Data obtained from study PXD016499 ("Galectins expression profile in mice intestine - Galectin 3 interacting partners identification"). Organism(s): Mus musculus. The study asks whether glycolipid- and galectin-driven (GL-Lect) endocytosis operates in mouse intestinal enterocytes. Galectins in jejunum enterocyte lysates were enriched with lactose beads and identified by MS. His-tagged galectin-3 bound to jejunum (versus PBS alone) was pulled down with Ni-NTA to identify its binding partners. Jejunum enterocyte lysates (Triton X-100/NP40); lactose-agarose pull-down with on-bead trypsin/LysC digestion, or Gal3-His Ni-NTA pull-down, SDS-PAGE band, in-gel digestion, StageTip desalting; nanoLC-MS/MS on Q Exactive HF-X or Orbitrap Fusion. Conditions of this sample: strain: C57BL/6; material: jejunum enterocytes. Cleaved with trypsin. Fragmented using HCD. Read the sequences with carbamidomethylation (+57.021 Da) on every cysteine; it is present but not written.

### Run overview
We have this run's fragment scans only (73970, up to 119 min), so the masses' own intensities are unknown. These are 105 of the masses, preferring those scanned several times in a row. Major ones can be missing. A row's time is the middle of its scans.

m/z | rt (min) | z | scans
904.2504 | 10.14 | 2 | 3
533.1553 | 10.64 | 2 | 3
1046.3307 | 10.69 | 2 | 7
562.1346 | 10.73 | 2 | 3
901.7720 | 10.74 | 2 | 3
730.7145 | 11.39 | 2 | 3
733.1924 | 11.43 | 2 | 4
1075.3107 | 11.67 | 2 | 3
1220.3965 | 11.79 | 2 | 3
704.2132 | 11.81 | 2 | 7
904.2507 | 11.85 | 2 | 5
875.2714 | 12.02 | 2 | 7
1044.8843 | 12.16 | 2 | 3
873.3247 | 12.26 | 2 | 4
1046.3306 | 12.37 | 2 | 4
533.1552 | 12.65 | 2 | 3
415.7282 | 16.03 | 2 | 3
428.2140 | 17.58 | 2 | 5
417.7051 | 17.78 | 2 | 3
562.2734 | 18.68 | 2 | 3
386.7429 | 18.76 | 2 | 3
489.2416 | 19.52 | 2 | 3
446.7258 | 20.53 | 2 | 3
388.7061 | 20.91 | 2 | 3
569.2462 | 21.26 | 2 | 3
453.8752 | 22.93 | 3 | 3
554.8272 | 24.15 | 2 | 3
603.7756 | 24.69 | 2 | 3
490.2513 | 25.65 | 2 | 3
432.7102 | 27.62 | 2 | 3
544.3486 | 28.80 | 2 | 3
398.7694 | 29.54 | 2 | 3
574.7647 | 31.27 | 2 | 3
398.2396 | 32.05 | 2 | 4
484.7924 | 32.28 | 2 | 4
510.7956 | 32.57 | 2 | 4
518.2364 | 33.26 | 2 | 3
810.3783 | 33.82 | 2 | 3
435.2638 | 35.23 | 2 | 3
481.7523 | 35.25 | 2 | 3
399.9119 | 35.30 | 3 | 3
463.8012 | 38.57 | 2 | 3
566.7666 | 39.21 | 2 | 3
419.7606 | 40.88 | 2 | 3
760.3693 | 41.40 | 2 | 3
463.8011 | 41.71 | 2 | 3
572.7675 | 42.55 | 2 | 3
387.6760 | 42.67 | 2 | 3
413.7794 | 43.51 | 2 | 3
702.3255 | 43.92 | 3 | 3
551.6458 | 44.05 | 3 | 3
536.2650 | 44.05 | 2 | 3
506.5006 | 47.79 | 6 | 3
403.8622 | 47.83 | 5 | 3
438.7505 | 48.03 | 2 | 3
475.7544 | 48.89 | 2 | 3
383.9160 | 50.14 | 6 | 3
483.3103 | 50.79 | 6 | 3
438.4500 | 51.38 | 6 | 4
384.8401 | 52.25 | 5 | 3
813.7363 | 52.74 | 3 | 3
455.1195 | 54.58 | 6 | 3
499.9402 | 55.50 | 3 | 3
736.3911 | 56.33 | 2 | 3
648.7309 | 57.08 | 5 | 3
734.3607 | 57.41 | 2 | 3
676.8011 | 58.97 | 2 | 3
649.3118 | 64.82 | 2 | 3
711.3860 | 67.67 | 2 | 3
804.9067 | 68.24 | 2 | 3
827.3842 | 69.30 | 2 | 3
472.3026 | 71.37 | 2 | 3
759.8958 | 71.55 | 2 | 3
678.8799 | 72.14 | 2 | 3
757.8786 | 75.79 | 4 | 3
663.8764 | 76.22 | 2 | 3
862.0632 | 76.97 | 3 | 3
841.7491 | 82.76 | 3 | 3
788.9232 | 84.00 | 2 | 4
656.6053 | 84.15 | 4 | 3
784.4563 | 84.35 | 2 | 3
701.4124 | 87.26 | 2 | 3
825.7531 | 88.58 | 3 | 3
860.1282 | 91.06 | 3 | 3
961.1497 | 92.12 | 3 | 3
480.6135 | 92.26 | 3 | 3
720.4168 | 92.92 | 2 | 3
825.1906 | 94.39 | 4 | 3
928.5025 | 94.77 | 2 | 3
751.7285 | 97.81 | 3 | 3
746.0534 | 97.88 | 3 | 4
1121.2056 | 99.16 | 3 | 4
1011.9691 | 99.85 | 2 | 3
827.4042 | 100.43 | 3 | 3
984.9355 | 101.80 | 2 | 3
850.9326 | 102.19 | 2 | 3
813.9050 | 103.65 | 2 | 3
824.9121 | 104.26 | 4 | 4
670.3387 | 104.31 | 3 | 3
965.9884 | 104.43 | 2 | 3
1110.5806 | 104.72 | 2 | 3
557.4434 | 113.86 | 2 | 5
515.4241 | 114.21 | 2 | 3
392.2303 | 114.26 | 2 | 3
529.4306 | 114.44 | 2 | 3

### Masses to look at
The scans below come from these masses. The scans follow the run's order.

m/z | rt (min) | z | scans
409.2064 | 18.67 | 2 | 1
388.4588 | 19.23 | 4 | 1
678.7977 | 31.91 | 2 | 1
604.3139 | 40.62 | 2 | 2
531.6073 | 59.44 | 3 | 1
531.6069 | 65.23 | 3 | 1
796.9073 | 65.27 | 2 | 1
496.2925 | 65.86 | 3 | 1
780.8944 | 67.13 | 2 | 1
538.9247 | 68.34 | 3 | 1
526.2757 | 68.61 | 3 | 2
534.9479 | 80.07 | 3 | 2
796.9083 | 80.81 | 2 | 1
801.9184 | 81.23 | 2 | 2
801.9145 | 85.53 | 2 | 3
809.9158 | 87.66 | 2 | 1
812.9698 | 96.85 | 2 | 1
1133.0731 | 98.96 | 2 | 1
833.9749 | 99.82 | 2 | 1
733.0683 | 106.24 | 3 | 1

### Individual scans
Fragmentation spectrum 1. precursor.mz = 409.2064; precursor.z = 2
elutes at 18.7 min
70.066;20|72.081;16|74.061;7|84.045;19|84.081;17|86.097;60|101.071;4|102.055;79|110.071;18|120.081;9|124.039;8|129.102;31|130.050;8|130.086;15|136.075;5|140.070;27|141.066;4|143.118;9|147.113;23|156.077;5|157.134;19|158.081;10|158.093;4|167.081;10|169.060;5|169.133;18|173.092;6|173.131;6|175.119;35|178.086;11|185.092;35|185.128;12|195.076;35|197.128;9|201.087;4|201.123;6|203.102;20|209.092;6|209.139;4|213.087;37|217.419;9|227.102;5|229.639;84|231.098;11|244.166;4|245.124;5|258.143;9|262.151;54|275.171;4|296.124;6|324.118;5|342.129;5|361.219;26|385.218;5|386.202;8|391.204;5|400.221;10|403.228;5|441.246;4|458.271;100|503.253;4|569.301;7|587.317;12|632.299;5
Annotated peaks:
immonium P 70.066
immonium V 72.081
immonium T 74.061
immonium E-H2O 84.045
a1 102.055
y1-NH3 158.093
internal-PV-CO 169.133
y1 175.119
internal-PV 197.128
a2 203.102
internal-EP-H2O 209.092
b2-H2O 213.087
internal-EP 227.102
y4^2 229.639
b2 231.098
y2-NH3 245.124
y2 262.151
b3-H2O 342.129
y3 361.219
y4-NH3 441.246
y4 458.271
y5-H2O 569.301
y5 587.317
Leading candidate: ETEPVSR
Reliability: 99%
Runners-up: n/a

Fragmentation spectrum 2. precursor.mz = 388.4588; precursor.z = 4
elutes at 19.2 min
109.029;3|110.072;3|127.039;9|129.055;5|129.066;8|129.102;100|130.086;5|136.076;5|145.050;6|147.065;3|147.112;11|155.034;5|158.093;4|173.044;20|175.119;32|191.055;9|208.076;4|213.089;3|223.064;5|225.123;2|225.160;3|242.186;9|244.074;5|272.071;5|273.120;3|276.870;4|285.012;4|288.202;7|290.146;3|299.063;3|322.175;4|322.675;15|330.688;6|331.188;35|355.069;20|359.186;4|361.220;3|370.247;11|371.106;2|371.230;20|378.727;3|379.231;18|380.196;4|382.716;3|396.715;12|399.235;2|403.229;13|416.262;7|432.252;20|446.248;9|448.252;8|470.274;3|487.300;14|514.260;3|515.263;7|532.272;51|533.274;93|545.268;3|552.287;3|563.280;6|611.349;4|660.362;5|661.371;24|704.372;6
Annotated peaks:
immonium H 110.072
y1-NH3 158.093
y1 175.119
y3 361.220
b7^2 396.715
b3-H2O 432.252
b8^2 446.248
y4 448.252
y5-H2O 545.268
b10^2 552.287
y5 563.280
Leading candidate: RHRPSTGVPDSSVR
Reliability: 90%
Runners-up: n/a

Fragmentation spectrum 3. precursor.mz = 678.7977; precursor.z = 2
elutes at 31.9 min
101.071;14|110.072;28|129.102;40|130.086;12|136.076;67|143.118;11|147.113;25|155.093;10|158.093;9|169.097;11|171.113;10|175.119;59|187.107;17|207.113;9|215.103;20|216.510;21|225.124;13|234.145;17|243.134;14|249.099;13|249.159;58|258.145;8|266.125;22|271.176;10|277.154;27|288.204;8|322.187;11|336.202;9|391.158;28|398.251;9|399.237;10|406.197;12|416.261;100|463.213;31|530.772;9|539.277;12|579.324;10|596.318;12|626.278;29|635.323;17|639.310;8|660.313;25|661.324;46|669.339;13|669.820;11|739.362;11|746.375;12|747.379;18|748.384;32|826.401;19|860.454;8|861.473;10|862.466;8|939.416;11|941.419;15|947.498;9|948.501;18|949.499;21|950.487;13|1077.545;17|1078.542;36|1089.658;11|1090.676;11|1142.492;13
Annotated peaks:
y1-H2O 129.102
y1-NH3 130.086
immonium Y 136.076
y1 147.113
a2 187.107
b2 215.103
y2 234.145
y4 406.197
y5 463.213
y6 626.278
y7 739.362
y8 826.401
y9 941.419
y11 1142.492
Leading candidate: VDSNDSLYGGDSK
Reliability: 99%
Runners-up: n/a

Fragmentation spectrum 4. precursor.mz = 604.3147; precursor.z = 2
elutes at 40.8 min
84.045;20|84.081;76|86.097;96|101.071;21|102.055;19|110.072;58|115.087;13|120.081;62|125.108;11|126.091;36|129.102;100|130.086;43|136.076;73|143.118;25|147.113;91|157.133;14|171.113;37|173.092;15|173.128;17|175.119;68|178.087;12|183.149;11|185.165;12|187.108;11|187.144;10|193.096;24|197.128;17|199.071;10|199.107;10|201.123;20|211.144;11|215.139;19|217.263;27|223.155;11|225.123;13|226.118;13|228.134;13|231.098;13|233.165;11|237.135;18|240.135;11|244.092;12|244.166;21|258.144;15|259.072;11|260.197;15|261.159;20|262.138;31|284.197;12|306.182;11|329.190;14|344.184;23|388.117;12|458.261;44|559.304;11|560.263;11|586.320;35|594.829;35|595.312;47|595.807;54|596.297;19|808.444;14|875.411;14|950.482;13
Annotated peaks:
immonium K-NH3 84.081
immonium L/I 86.097
y1-H2O 129.102
y1-NH3 130.086
immonium Y 136.076
a1 143.118
y1 147.113
b1 171.113
b2-H2O 240.135
b2 258.144
y2 262.138
y3-NH3 344.184
y4 458.261
y5 559.304
p-H2O^2 595.312
y8 950.482
Leading candidate: (+42.01)-KSYDLTPVDK
Reliability: 80%
Runners-up: K(+42.01)SYDLTPVDK [10%]

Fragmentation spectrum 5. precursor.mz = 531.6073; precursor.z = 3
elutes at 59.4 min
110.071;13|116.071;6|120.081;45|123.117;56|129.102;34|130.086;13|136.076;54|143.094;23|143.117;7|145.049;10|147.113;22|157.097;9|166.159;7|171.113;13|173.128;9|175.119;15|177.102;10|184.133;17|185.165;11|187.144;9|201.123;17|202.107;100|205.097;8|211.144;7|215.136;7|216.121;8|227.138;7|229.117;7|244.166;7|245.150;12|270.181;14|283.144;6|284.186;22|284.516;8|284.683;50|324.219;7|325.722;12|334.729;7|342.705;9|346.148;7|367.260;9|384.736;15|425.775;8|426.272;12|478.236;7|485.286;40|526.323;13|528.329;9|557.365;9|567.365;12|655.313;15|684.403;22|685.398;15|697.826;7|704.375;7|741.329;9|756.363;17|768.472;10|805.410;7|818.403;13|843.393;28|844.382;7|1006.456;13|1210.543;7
Annotated peaks: -
Leading candidate: unidentified

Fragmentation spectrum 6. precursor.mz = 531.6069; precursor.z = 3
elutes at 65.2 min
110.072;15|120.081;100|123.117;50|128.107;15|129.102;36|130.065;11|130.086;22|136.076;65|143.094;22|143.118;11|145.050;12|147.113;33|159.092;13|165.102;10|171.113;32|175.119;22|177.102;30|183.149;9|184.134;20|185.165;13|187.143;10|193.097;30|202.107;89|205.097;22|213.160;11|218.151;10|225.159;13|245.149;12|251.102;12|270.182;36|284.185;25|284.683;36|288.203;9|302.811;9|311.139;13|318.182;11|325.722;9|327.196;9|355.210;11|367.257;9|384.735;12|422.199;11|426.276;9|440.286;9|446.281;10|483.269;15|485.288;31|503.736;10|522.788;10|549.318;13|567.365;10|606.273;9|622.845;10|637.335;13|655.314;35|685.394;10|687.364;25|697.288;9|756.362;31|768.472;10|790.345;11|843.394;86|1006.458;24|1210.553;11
Annotated peaks: -
Leading candidate: no reliable match

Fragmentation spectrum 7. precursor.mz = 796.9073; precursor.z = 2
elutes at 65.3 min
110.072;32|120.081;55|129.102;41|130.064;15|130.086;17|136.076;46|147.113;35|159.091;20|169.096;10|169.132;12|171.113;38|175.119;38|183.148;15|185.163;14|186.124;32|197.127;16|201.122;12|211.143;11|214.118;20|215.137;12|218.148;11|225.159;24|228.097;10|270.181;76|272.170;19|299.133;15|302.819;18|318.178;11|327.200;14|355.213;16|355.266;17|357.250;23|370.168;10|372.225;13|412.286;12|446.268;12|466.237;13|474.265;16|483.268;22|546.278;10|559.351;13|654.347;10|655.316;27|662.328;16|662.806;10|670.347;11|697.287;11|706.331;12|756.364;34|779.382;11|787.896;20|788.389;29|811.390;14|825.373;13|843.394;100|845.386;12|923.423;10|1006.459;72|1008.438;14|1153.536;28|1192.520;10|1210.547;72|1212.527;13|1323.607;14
Annotated peaks: -
Leading candidate: none found

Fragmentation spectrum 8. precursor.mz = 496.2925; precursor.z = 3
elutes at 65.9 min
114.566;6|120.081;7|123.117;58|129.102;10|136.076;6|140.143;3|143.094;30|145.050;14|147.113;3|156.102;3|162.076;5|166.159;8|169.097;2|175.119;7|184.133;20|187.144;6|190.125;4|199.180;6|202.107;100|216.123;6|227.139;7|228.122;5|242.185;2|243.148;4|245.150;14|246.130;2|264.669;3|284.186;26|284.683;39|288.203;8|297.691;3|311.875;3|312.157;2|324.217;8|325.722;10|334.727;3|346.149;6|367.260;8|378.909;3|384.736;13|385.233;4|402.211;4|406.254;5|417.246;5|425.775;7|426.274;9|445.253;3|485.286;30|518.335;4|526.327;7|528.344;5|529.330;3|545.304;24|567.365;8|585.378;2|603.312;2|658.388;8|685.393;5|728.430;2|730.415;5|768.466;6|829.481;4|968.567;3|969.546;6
Annotated peaks:
immonium Y 136.076
y1 175.119
a2 199.180
y2 288.203
y3 417.246
b4 518.335
y4 545.304
y5 658.388
b6 730.415
b7 829.481
y8 969.546
Leading candidate: LLKYPDVIQELR
Reliability: 90%
Runners-up: n/a

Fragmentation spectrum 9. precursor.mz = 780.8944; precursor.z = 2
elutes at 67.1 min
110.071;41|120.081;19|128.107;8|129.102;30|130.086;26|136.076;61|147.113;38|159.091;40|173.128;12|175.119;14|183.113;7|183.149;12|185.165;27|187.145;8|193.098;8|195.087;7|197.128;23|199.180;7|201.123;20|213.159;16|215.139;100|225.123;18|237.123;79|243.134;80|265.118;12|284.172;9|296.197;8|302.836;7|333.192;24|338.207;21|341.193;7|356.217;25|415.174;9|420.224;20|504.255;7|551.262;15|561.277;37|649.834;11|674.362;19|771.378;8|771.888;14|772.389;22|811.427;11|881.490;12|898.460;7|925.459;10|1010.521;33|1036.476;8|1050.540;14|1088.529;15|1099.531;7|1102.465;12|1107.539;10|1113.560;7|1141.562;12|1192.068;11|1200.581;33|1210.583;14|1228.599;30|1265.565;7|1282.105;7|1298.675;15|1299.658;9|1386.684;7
Annotated peaks:
y1-H2O 129.102
y1-NH3 130.086
y1 147.113
immonium W 159.091
y2 333.192
y3 420.224
y4 551.262
p-H2O^2 771.888
p-NH3^2 772.389
b8 881.490
b9 1010.521
y9 1036.476
b10 1141.562
b11-H2O 1210.583
b11 1228.599
Leading candidate: (+42.01)-RNVLAGEVEMSWK
Reliability: 65%
Runners-up: n/a

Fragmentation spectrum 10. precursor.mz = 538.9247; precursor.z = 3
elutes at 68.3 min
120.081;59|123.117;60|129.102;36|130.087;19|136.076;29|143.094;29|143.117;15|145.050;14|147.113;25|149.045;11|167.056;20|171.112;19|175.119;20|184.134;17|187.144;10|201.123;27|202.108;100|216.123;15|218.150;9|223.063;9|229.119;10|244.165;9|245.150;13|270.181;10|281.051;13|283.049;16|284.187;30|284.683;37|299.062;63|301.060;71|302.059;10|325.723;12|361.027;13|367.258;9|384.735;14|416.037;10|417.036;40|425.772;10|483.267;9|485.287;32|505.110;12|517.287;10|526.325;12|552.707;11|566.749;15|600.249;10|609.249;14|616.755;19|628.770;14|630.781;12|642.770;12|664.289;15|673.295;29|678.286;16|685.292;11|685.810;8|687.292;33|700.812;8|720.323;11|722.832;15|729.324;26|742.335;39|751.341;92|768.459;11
Annotated peaks:
immonium F 120.081
y1-H2O 129.102
y1-NH3 130.087
a2 143.117
y1 147.113
b2 171.112
y2-NH3 201.123
y2 218.150
b3 270.181
y4 483.267
y11^2 616.755
y12-H2O^2 664.289
y12^2 673.295
y13^2 722.832
y14-H2O^2 742.335
y14^2 751.341
Leading candidate: LGVLGFFSTGDQHAK plus a calcium ion in place of two protons (+37.947 Da), site not determined
Reliability: 90%
Runners-up: n/a

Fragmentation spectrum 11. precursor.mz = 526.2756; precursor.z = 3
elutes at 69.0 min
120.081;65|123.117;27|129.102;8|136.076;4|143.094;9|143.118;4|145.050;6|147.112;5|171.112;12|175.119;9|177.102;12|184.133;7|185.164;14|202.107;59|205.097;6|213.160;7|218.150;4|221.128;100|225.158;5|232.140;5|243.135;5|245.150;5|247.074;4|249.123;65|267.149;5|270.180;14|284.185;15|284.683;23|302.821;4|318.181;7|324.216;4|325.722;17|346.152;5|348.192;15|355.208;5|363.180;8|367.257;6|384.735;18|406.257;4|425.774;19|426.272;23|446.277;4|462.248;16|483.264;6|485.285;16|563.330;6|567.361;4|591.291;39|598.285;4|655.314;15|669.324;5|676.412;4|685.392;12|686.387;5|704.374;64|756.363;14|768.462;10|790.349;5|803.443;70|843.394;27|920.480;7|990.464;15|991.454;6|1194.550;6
Relative to scan 10, the neutral mass is about 37.95 Da lighter. Shared peaks include that scan's b2, b3, y1, y2 and y4.
Annotated peaks:
immonium F 120.081
y1-H2O 129.102
a2 143.118
y1 147.112
b2 171.112
y2 218.150
b3 270.180
internal-LGF 318.181
y3 355.208
y4 483.264
y6 655.314
y7 756.363
b8-H2O 803.443
y8 843.394
y9 990.464
y11 1194.550
Leading candidate: LGVLGFFSTGDQHAK
Reliability: 99%
Runners-up: n/a
Another precursor seems to contribute: TFVLEVMGR, 2+, precursor 526.28. Ions: y1 175.119, y2 232.140, b2 249.123, b3 348.192, y3 363.180, y4 462.248, y5 591.291, y6 704.374

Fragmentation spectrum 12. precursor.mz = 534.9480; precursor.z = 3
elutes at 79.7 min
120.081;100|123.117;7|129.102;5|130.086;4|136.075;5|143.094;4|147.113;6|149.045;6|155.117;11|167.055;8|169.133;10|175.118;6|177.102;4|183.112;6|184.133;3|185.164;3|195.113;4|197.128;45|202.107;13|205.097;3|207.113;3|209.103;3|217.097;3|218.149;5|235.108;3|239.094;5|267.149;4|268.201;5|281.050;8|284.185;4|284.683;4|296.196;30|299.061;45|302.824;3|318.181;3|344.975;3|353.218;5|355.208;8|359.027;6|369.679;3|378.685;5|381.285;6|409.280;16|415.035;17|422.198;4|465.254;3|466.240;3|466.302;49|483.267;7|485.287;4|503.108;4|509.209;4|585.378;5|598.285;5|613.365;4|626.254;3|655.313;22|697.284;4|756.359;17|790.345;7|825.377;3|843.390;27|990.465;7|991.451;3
Against scan 11, the neutral mass is about 26.02 Da heavier. The peaks in common include that scan's y1, y2, y3, y4, y6, y7, y8 and y9. Moved by the same mass: scan 11's b2 to 197.128, b3 to 296.196.
Annotated peaks:
immonium F 120.081
y1-H2O 129.102
y1-NH3 130.086
y1 147.113
a2 169.133
internal-GF-CO 177.102
b2 197.128
internal-GF 205.097
internal-FS-CO 207.113
internal-HA 209.103
internal-FS-H2O 217.097
y2 218.149
internal-FS 235.108
a3 268.201
b3 296.196
internal-LGF 318.181
y3 355.208
y7-H2O^2 369.679
y7^2 378.685
a4 381.285
b4 409.280
y8^2 422.198
y4-H2O 465.254
y4-NH3 466.240
b5 466.302
y4 483.267
a6 585.378
b6 613.365
y6 655.313
y7 756.359
y8-H2O 825.377
y8 843.390
y9 990.465
Leading candidate: (+26.02)-LGVLGFFSTGDQHAK
Reliability: 90%
Runners-up: n/a

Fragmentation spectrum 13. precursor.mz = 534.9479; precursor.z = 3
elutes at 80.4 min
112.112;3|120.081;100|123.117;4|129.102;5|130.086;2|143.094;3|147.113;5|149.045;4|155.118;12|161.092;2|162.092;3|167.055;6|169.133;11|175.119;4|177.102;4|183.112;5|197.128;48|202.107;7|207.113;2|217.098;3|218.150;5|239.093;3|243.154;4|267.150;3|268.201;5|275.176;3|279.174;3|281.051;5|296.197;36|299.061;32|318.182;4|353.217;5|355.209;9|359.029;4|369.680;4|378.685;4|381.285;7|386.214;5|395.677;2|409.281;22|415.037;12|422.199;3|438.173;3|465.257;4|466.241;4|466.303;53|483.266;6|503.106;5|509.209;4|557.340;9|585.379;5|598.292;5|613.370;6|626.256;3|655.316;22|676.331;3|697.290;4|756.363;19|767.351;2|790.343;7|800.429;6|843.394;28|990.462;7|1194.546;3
Same precursor as scan 12. The peaks in common include scan 12's y3, y4, y6, y7, y7^2, y8, y8^2 and y9.
Annotated peaks:
a1 112.112
immonium F 120.081
y1-H2O 129.102
y1-NH3 130.086
y1 147.113
a2 169.133
b2 197.128
y2 218.150
a3 268.201
b3 296.197
internal-LGF 318.182
y3 355.209
y7-H2O^2 369.680
y7^2 378.685
a4 381.285
b4 409.281
y8^2 422.199
internal-GDQH 438.173
y4-H2O 465.257
y4-NH3 466.241
b5 466.303
y4 483.266
a6 585.379
y5 598.292
b6 613.370
y6 655.316
y7 756.363
y8 843.394
y9 990.462
y11 1194.546
Leading candidate: (+26.02)-LGVLGFFSTGDQHAK
Reliability: 90%
Runners-up: n/a

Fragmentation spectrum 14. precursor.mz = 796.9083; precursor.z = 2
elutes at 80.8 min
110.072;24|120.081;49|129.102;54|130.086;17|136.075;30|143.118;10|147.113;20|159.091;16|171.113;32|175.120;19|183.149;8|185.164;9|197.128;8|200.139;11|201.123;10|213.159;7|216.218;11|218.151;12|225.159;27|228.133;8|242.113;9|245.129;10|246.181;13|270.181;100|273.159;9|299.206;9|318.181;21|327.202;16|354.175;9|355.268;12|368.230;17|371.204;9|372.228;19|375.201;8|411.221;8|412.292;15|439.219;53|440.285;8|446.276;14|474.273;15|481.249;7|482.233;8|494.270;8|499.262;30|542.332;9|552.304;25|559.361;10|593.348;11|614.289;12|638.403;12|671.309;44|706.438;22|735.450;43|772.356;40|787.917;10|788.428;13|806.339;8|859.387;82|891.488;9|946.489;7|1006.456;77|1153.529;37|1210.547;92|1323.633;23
Compared with scan 11, the neutral mass is about 16.00 Da heavier. The peaks in common include that scan's b2, b3, y1 and y2. Shifted by that mass: scan 11's y3 to 371.204, y4 to 499.262, y6 to 671.309, y7 to 772.356, y8 to 859.387.
Annotated peaks:
immonium H 110.072
immonium F 120.081
y1-H2O 129.102
y1-NH3 130.086
a2 143.118
y1 147.113
b2 171.113
internal-VL-CO 185.164
y2-H2O 200.139
y2-NH3 201.123
internal-VL 213.159
y2 218.151
b3 270.181
internal-LGF 318.181
internal-GVLG 327.202
y3-NH3 354.175
y3 371.204
a5 412.292
b5 440.285
y4-H2O 481.249
y4-NH3 482.233
y4 499.262
y5 614.289
y6 671.309
y7 772.356
y8 859.387
y9 1006.456
y10 1153.529
y11 1210.547
y12 1323.633
Leading candidate: LGVLGFFSTGDQH(+15.99)AK
Reliability: 90%
Runners-up: n/a

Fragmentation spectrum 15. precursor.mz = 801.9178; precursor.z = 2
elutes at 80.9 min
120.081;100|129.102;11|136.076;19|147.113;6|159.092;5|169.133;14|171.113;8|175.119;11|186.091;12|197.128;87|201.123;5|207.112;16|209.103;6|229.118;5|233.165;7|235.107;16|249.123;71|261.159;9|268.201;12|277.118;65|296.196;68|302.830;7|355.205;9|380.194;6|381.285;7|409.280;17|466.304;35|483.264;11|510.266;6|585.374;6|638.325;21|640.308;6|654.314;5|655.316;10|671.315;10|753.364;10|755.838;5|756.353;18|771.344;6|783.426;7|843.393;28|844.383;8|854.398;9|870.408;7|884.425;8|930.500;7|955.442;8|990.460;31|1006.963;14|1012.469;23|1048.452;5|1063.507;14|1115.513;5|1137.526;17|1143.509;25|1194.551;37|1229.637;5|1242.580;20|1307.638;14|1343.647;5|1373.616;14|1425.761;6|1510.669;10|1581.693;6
The same neutral mass as scan 13, at another charge and at about the same time. Shared peaks include scan 13's y1, y3, y4, y6, y7, y8, y9 and y11.
Annotated peaks:
immonium F 120.081
y1-H2O 129.102
y1 147.113
a2 169.133
internal-LG 171.113
b2 197.128
y2-NH3 201.123
internal-FS-CO 207.112
internal-HA 209.103
internal-FS 235.107
a3 268.201
b3 296.196
y3 355.205
a4 381.285
b4 409.280
b5 466.304
y4 483.264
y12^2 654.314
y6 655.316
y7 756.353
y8 843.393
b9-H2O 930.500
y9 990.460
y10 1137.526
y11 1194.551
y12 1307.638
Leading candidate: (+26.02)-LGVLGFFSTGDQHAK
Reliability: 85%
Runners-up: n/a

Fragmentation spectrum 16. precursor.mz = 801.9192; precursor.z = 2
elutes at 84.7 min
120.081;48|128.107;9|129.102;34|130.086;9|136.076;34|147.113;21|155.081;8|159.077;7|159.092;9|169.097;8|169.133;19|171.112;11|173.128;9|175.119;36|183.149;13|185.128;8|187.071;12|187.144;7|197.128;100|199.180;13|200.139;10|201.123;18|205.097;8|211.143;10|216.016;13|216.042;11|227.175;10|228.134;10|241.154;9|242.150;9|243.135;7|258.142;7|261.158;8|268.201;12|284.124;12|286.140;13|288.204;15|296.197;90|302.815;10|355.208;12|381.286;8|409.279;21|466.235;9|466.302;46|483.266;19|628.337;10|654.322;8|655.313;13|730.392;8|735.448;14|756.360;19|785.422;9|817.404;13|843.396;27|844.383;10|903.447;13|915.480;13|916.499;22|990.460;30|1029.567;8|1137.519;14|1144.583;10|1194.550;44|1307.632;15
Same neutral mass as scan 12, in a different charge state, but 5 min later. Shared peaks include scan 12's b5, y1, y3, y4, y6, y7, y8 and y9.
Annotated peaks:
immonium F 120.081
y1-H2O 129.102
y1-NH3 130.086
y1 147.113
internal-TG 159.077
a2 169.133
internal-LG 171.112
b2 197.128
y2-H2O 200.139
y2-NH3 201.123
internal-GF 205.097
a3 268.201
b3 296.197
y3 355.208
a4 381.286
b4 409.279
y4-NH3 466.235
b5 466.302
y4 483.266
y12^2 654.322
y6 655.313
y7 756.360
y8 843.396
y9 990.460
y10 1137.519
y11 1194.550
y12 1307.632
Leading candidate: (+26.02)-LGVLGFFSTGDQHAK
Reliability: 90%
Runners-up: n/a

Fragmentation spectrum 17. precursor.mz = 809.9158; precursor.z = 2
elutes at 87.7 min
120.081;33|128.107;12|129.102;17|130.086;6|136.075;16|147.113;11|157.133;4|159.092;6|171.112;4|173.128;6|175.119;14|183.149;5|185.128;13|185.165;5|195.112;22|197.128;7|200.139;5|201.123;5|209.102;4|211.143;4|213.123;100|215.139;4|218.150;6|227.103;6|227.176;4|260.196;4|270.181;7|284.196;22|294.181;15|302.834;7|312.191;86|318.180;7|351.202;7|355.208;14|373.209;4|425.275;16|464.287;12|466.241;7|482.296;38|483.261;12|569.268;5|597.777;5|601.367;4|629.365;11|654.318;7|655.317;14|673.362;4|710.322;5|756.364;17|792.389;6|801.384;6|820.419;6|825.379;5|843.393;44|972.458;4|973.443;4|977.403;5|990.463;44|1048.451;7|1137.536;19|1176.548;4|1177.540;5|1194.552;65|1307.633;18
Compared with scan 11, this peptide measures about 42.01 Da heavier. Shared peaks include scan 11's y1, y2, y3, y6, y7, y8, y9 and y11. Moved by the same mass: scan 11's b2 to 213.123, b3 to 312.191.
Annotated peaks:
immonium F 120.081
a1 128.107
y1-H2O 129.102
y1-NH3 130.086
y1 147.113
internal-LG 171.112
a2 185.128
b2-H2O 195.112
y2-H2O 200.139
y2-NH3 201.123
internal-HA 209.102
b2 213.123
y2 218.150
internal-GVL 270.181
a3 284.196
b3-H2O 294.181
b3 312.191
internal-LGF 318.180
y3 355.208
b4 425.275
b5-H2O 464.287
y4-NH3 466.241
b5 482.296
y10^2 569.268
y11^2 597.777
a6 601.367
b6 629.365
y12^2 654.318
y6 655.317
y7 756.364
y8-H2O 825.379
y8 843.393
y9-H2O 972.458
y9-NH3 973.443
y9 990.463
y10 1137.536
y11-H2O 1176.548
y11 1194.552
y12 1307.633
Leading candidate: (+42.01)-LGVLGFFSTGDQHAK
Reliability: 90%
Runners-up: n/a

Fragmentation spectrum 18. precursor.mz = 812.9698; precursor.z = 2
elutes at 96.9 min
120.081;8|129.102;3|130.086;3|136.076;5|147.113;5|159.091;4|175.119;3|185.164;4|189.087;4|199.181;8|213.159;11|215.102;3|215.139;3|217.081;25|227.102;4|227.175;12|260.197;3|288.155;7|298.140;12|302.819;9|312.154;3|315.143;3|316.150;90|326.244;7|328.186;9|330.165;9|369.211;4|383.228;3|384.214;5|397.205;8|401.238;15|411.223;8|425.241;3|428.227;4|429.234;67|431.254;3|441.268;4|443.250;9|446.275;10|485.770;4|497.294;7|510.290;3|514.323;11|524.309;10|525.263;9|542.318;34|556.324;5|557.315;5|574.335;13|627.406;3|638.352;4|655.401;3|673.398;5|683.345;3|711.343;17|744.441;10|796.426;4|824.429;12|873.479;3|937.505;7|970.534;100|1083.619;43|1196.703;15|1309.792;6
Annotated peaks:
y1-H2O 129.102
y1-NH3 130.086
y1 147.113
immonium W 159.091
internal-VL-CO 185.164
a2 189.087
internal-LI-CO 199.181
internal-VL 213.159
internal-DV 215.102
b2 217.081
internal-PE 227.102
internal-LI 227.175
y2 260.197
a3 288.155
b3-H2O 298.140
internal-QW 315.143
b3 316.150
internal-VLI 326.244
internal-DVL 328.186
internal-PEAV 397.205
a4 401.238
b4-H2O 411.223
internal-QWI 428.227
b4 429.234
internal-DVLI 441.268
y3 446.275
y8^2 485.770
a5 514.323
b5-H2O 524.309
internal-PEAVQ 525.263
b5 542.318
y4-H2O 556.324
y4 574.335
a6 627.406
b6 655.401
y5 673.398
internal-PEAVQW 711.343
y6 744.441
y7 873.479
y8 970.534
y9 1083.619
y10 1196.703
y11 1309.792
Leading candidate: TDVLILPEAVQWIK
Reliability: 99%
Runners-up: n/a

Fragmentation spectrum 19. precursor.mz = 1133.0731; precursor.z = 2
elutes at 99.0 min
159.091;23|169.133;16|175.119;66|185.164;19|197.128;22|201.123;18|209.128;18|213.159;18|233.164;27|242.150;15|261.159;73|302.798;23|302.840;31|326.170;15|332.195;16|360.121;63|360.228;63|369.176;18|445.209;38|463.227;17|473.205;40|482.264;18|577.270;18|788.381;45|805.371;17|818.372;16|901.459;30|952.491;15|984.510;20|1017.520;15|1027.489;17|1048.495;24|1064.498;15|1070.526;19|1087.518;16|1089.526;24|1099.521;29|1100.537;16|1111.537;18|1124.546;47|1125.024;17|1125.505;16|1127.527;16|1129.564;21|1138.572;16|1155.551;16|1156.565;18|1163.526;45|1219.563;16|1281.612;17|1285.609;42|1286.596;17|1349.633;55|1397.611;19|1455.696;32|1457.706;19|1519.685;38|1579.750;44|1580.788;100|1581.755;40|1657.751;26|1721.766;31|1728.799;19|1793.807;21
Annotated peaks:
immonium W 159.091
y1 175.119
a2 233.164
b2 261.159
b3 360.228
y7 788.381
y8 901.459
y9 1048.495
p-NH3^2 1124.546
y10 1163.526
y11-CH4SO 1285.609
y11 1349.633
y13 1519.685
y15 1721.766
y16-CH4SO 1728.799
Leading candidate: FLVLASDGLWDM(+15.99)LGNEDVVR
Reliability: 90%
Runners-up: n/a

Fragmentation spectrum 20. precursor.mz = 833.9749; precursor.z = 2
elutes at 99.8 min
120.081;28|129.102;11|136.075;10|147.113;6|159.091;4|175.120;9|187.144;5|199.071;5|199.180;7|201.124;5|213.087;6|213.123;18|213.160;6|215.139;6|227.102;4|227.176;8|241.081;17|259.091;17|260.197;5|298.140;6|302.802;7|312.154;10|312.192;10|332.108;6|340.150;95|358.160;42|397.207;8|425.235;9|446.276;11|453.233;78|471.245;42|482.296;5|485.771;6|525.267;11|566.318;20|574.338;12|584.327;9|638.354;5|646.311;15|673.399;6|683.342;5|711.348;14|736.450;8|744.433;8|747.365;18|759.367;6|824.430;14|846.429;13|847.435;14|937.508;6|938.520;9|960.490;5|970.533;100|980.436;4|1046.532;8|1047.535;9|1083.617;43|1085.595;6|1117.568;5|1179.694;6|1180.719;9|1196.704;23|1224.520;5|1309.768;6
Relative to scan 18, the neutral mass is about 42.01 Da heavier. The peaks in common include scan 18's y3, y4, y5, y6, y8, y8^2, y9 and y10. Moved by the same mass: scan 18's b2 to 259.091, b3 to 358.160, b4 to 471.245, b5 to 584.327.
Annotated peaks:
y1-H2O 129.102
y1 147.113
immonium W 159.091
internal-LI-CO 199.180
internal-VL 213.160
internal-PE 227.102
internal-LI 227.176
b2-H2O 241.081
b2 259.091
y2 260.197
internal-PEA 298.140
b3-H2O 340.150
b3 358.160
internal-PEAV 397.207
y3 446.276
b4-H2O 453.233
b4 471.245
y8^2 485.771
internal-PEAVQ 525.267
b5-H2O 566.318
y4 574.338
b5 584.327
y5 673.399
internal-PEAVQW 711.348
y6 744.433
y8 970.533
y9 1083.617
y10 1196.704
Leading candidate: (+42.01)-TDVLILPEAVQWIK
Reliability: 70%
Runners-up: n/a

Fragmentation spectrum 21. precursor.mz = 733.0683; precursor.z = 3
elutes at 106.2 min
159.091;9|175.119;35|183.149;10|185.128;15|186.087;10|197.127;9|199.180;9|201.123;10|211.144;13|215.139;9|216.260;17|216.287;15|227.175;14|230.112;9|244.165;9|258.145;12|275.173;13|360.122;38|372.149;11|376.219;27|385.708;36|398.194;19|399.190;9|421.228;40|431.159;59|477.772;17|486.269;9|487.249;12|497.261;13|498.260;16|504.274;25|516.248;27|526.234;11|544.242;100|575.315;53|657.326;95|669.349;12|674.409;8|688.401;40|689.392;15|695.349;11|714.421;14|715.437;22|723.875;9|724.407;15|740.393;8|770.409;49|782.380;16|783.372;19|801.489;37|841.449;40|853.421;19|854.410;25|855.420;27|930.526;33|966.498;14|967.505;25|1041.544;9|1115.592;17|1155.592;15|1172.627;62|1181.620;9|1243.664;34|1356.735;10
Annotated peaks: -
Leading candidate: not identified

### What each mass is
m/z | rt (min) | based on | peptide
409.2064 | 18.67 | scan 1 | ETEPVSR
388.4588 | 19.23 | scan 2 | RHRPSTGVPDSSVR
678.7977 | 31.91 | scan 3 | VDSNDSLYGGDSK
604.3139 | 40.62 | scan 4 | (+42.01)-KSYDLTPVDK (site uncertain)
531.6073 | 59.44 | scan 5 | unlabelled
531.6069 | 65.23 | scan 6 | unlabelled
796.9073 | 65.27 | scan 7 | unlabelled
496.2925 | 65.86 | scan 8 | LLKYPDVIQELR
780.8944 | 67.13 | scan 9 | (+42.01)-RNVLAGEVEMSWK (uncertain)
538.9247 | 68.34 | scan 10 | LGVLGFFSTGDQHAK + a calcium ion in place of two protons (+37.947 Da) (site open)
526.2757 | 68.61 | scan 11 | LGVLGFFSTGDQHAK
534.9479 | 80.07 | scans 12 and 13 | (+26.02)-LGVLGFFSTGDQHAK
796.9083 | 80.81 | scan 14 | LGVLGFFSTGDQH(+15.99)AK
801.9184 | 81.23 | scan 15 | (+26.02)-LGVLGFFSTGDQHAK
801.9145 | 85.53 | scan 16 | (+26.02)-LGVLGFFSTGDQHAK
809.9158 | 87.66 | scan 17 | (+42.01)-LGVLGFFSTGDQHAK
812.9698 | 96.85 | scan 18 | TDVLILPEAVQWIK
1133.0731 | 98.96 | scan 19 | FLVLASDGLWDM(+15.99)LGNEDVVR
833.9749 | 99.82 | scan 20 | (+42.01)-TDVLILPEAVQWIK (uncertain)
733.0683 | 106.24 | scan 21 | unlabelled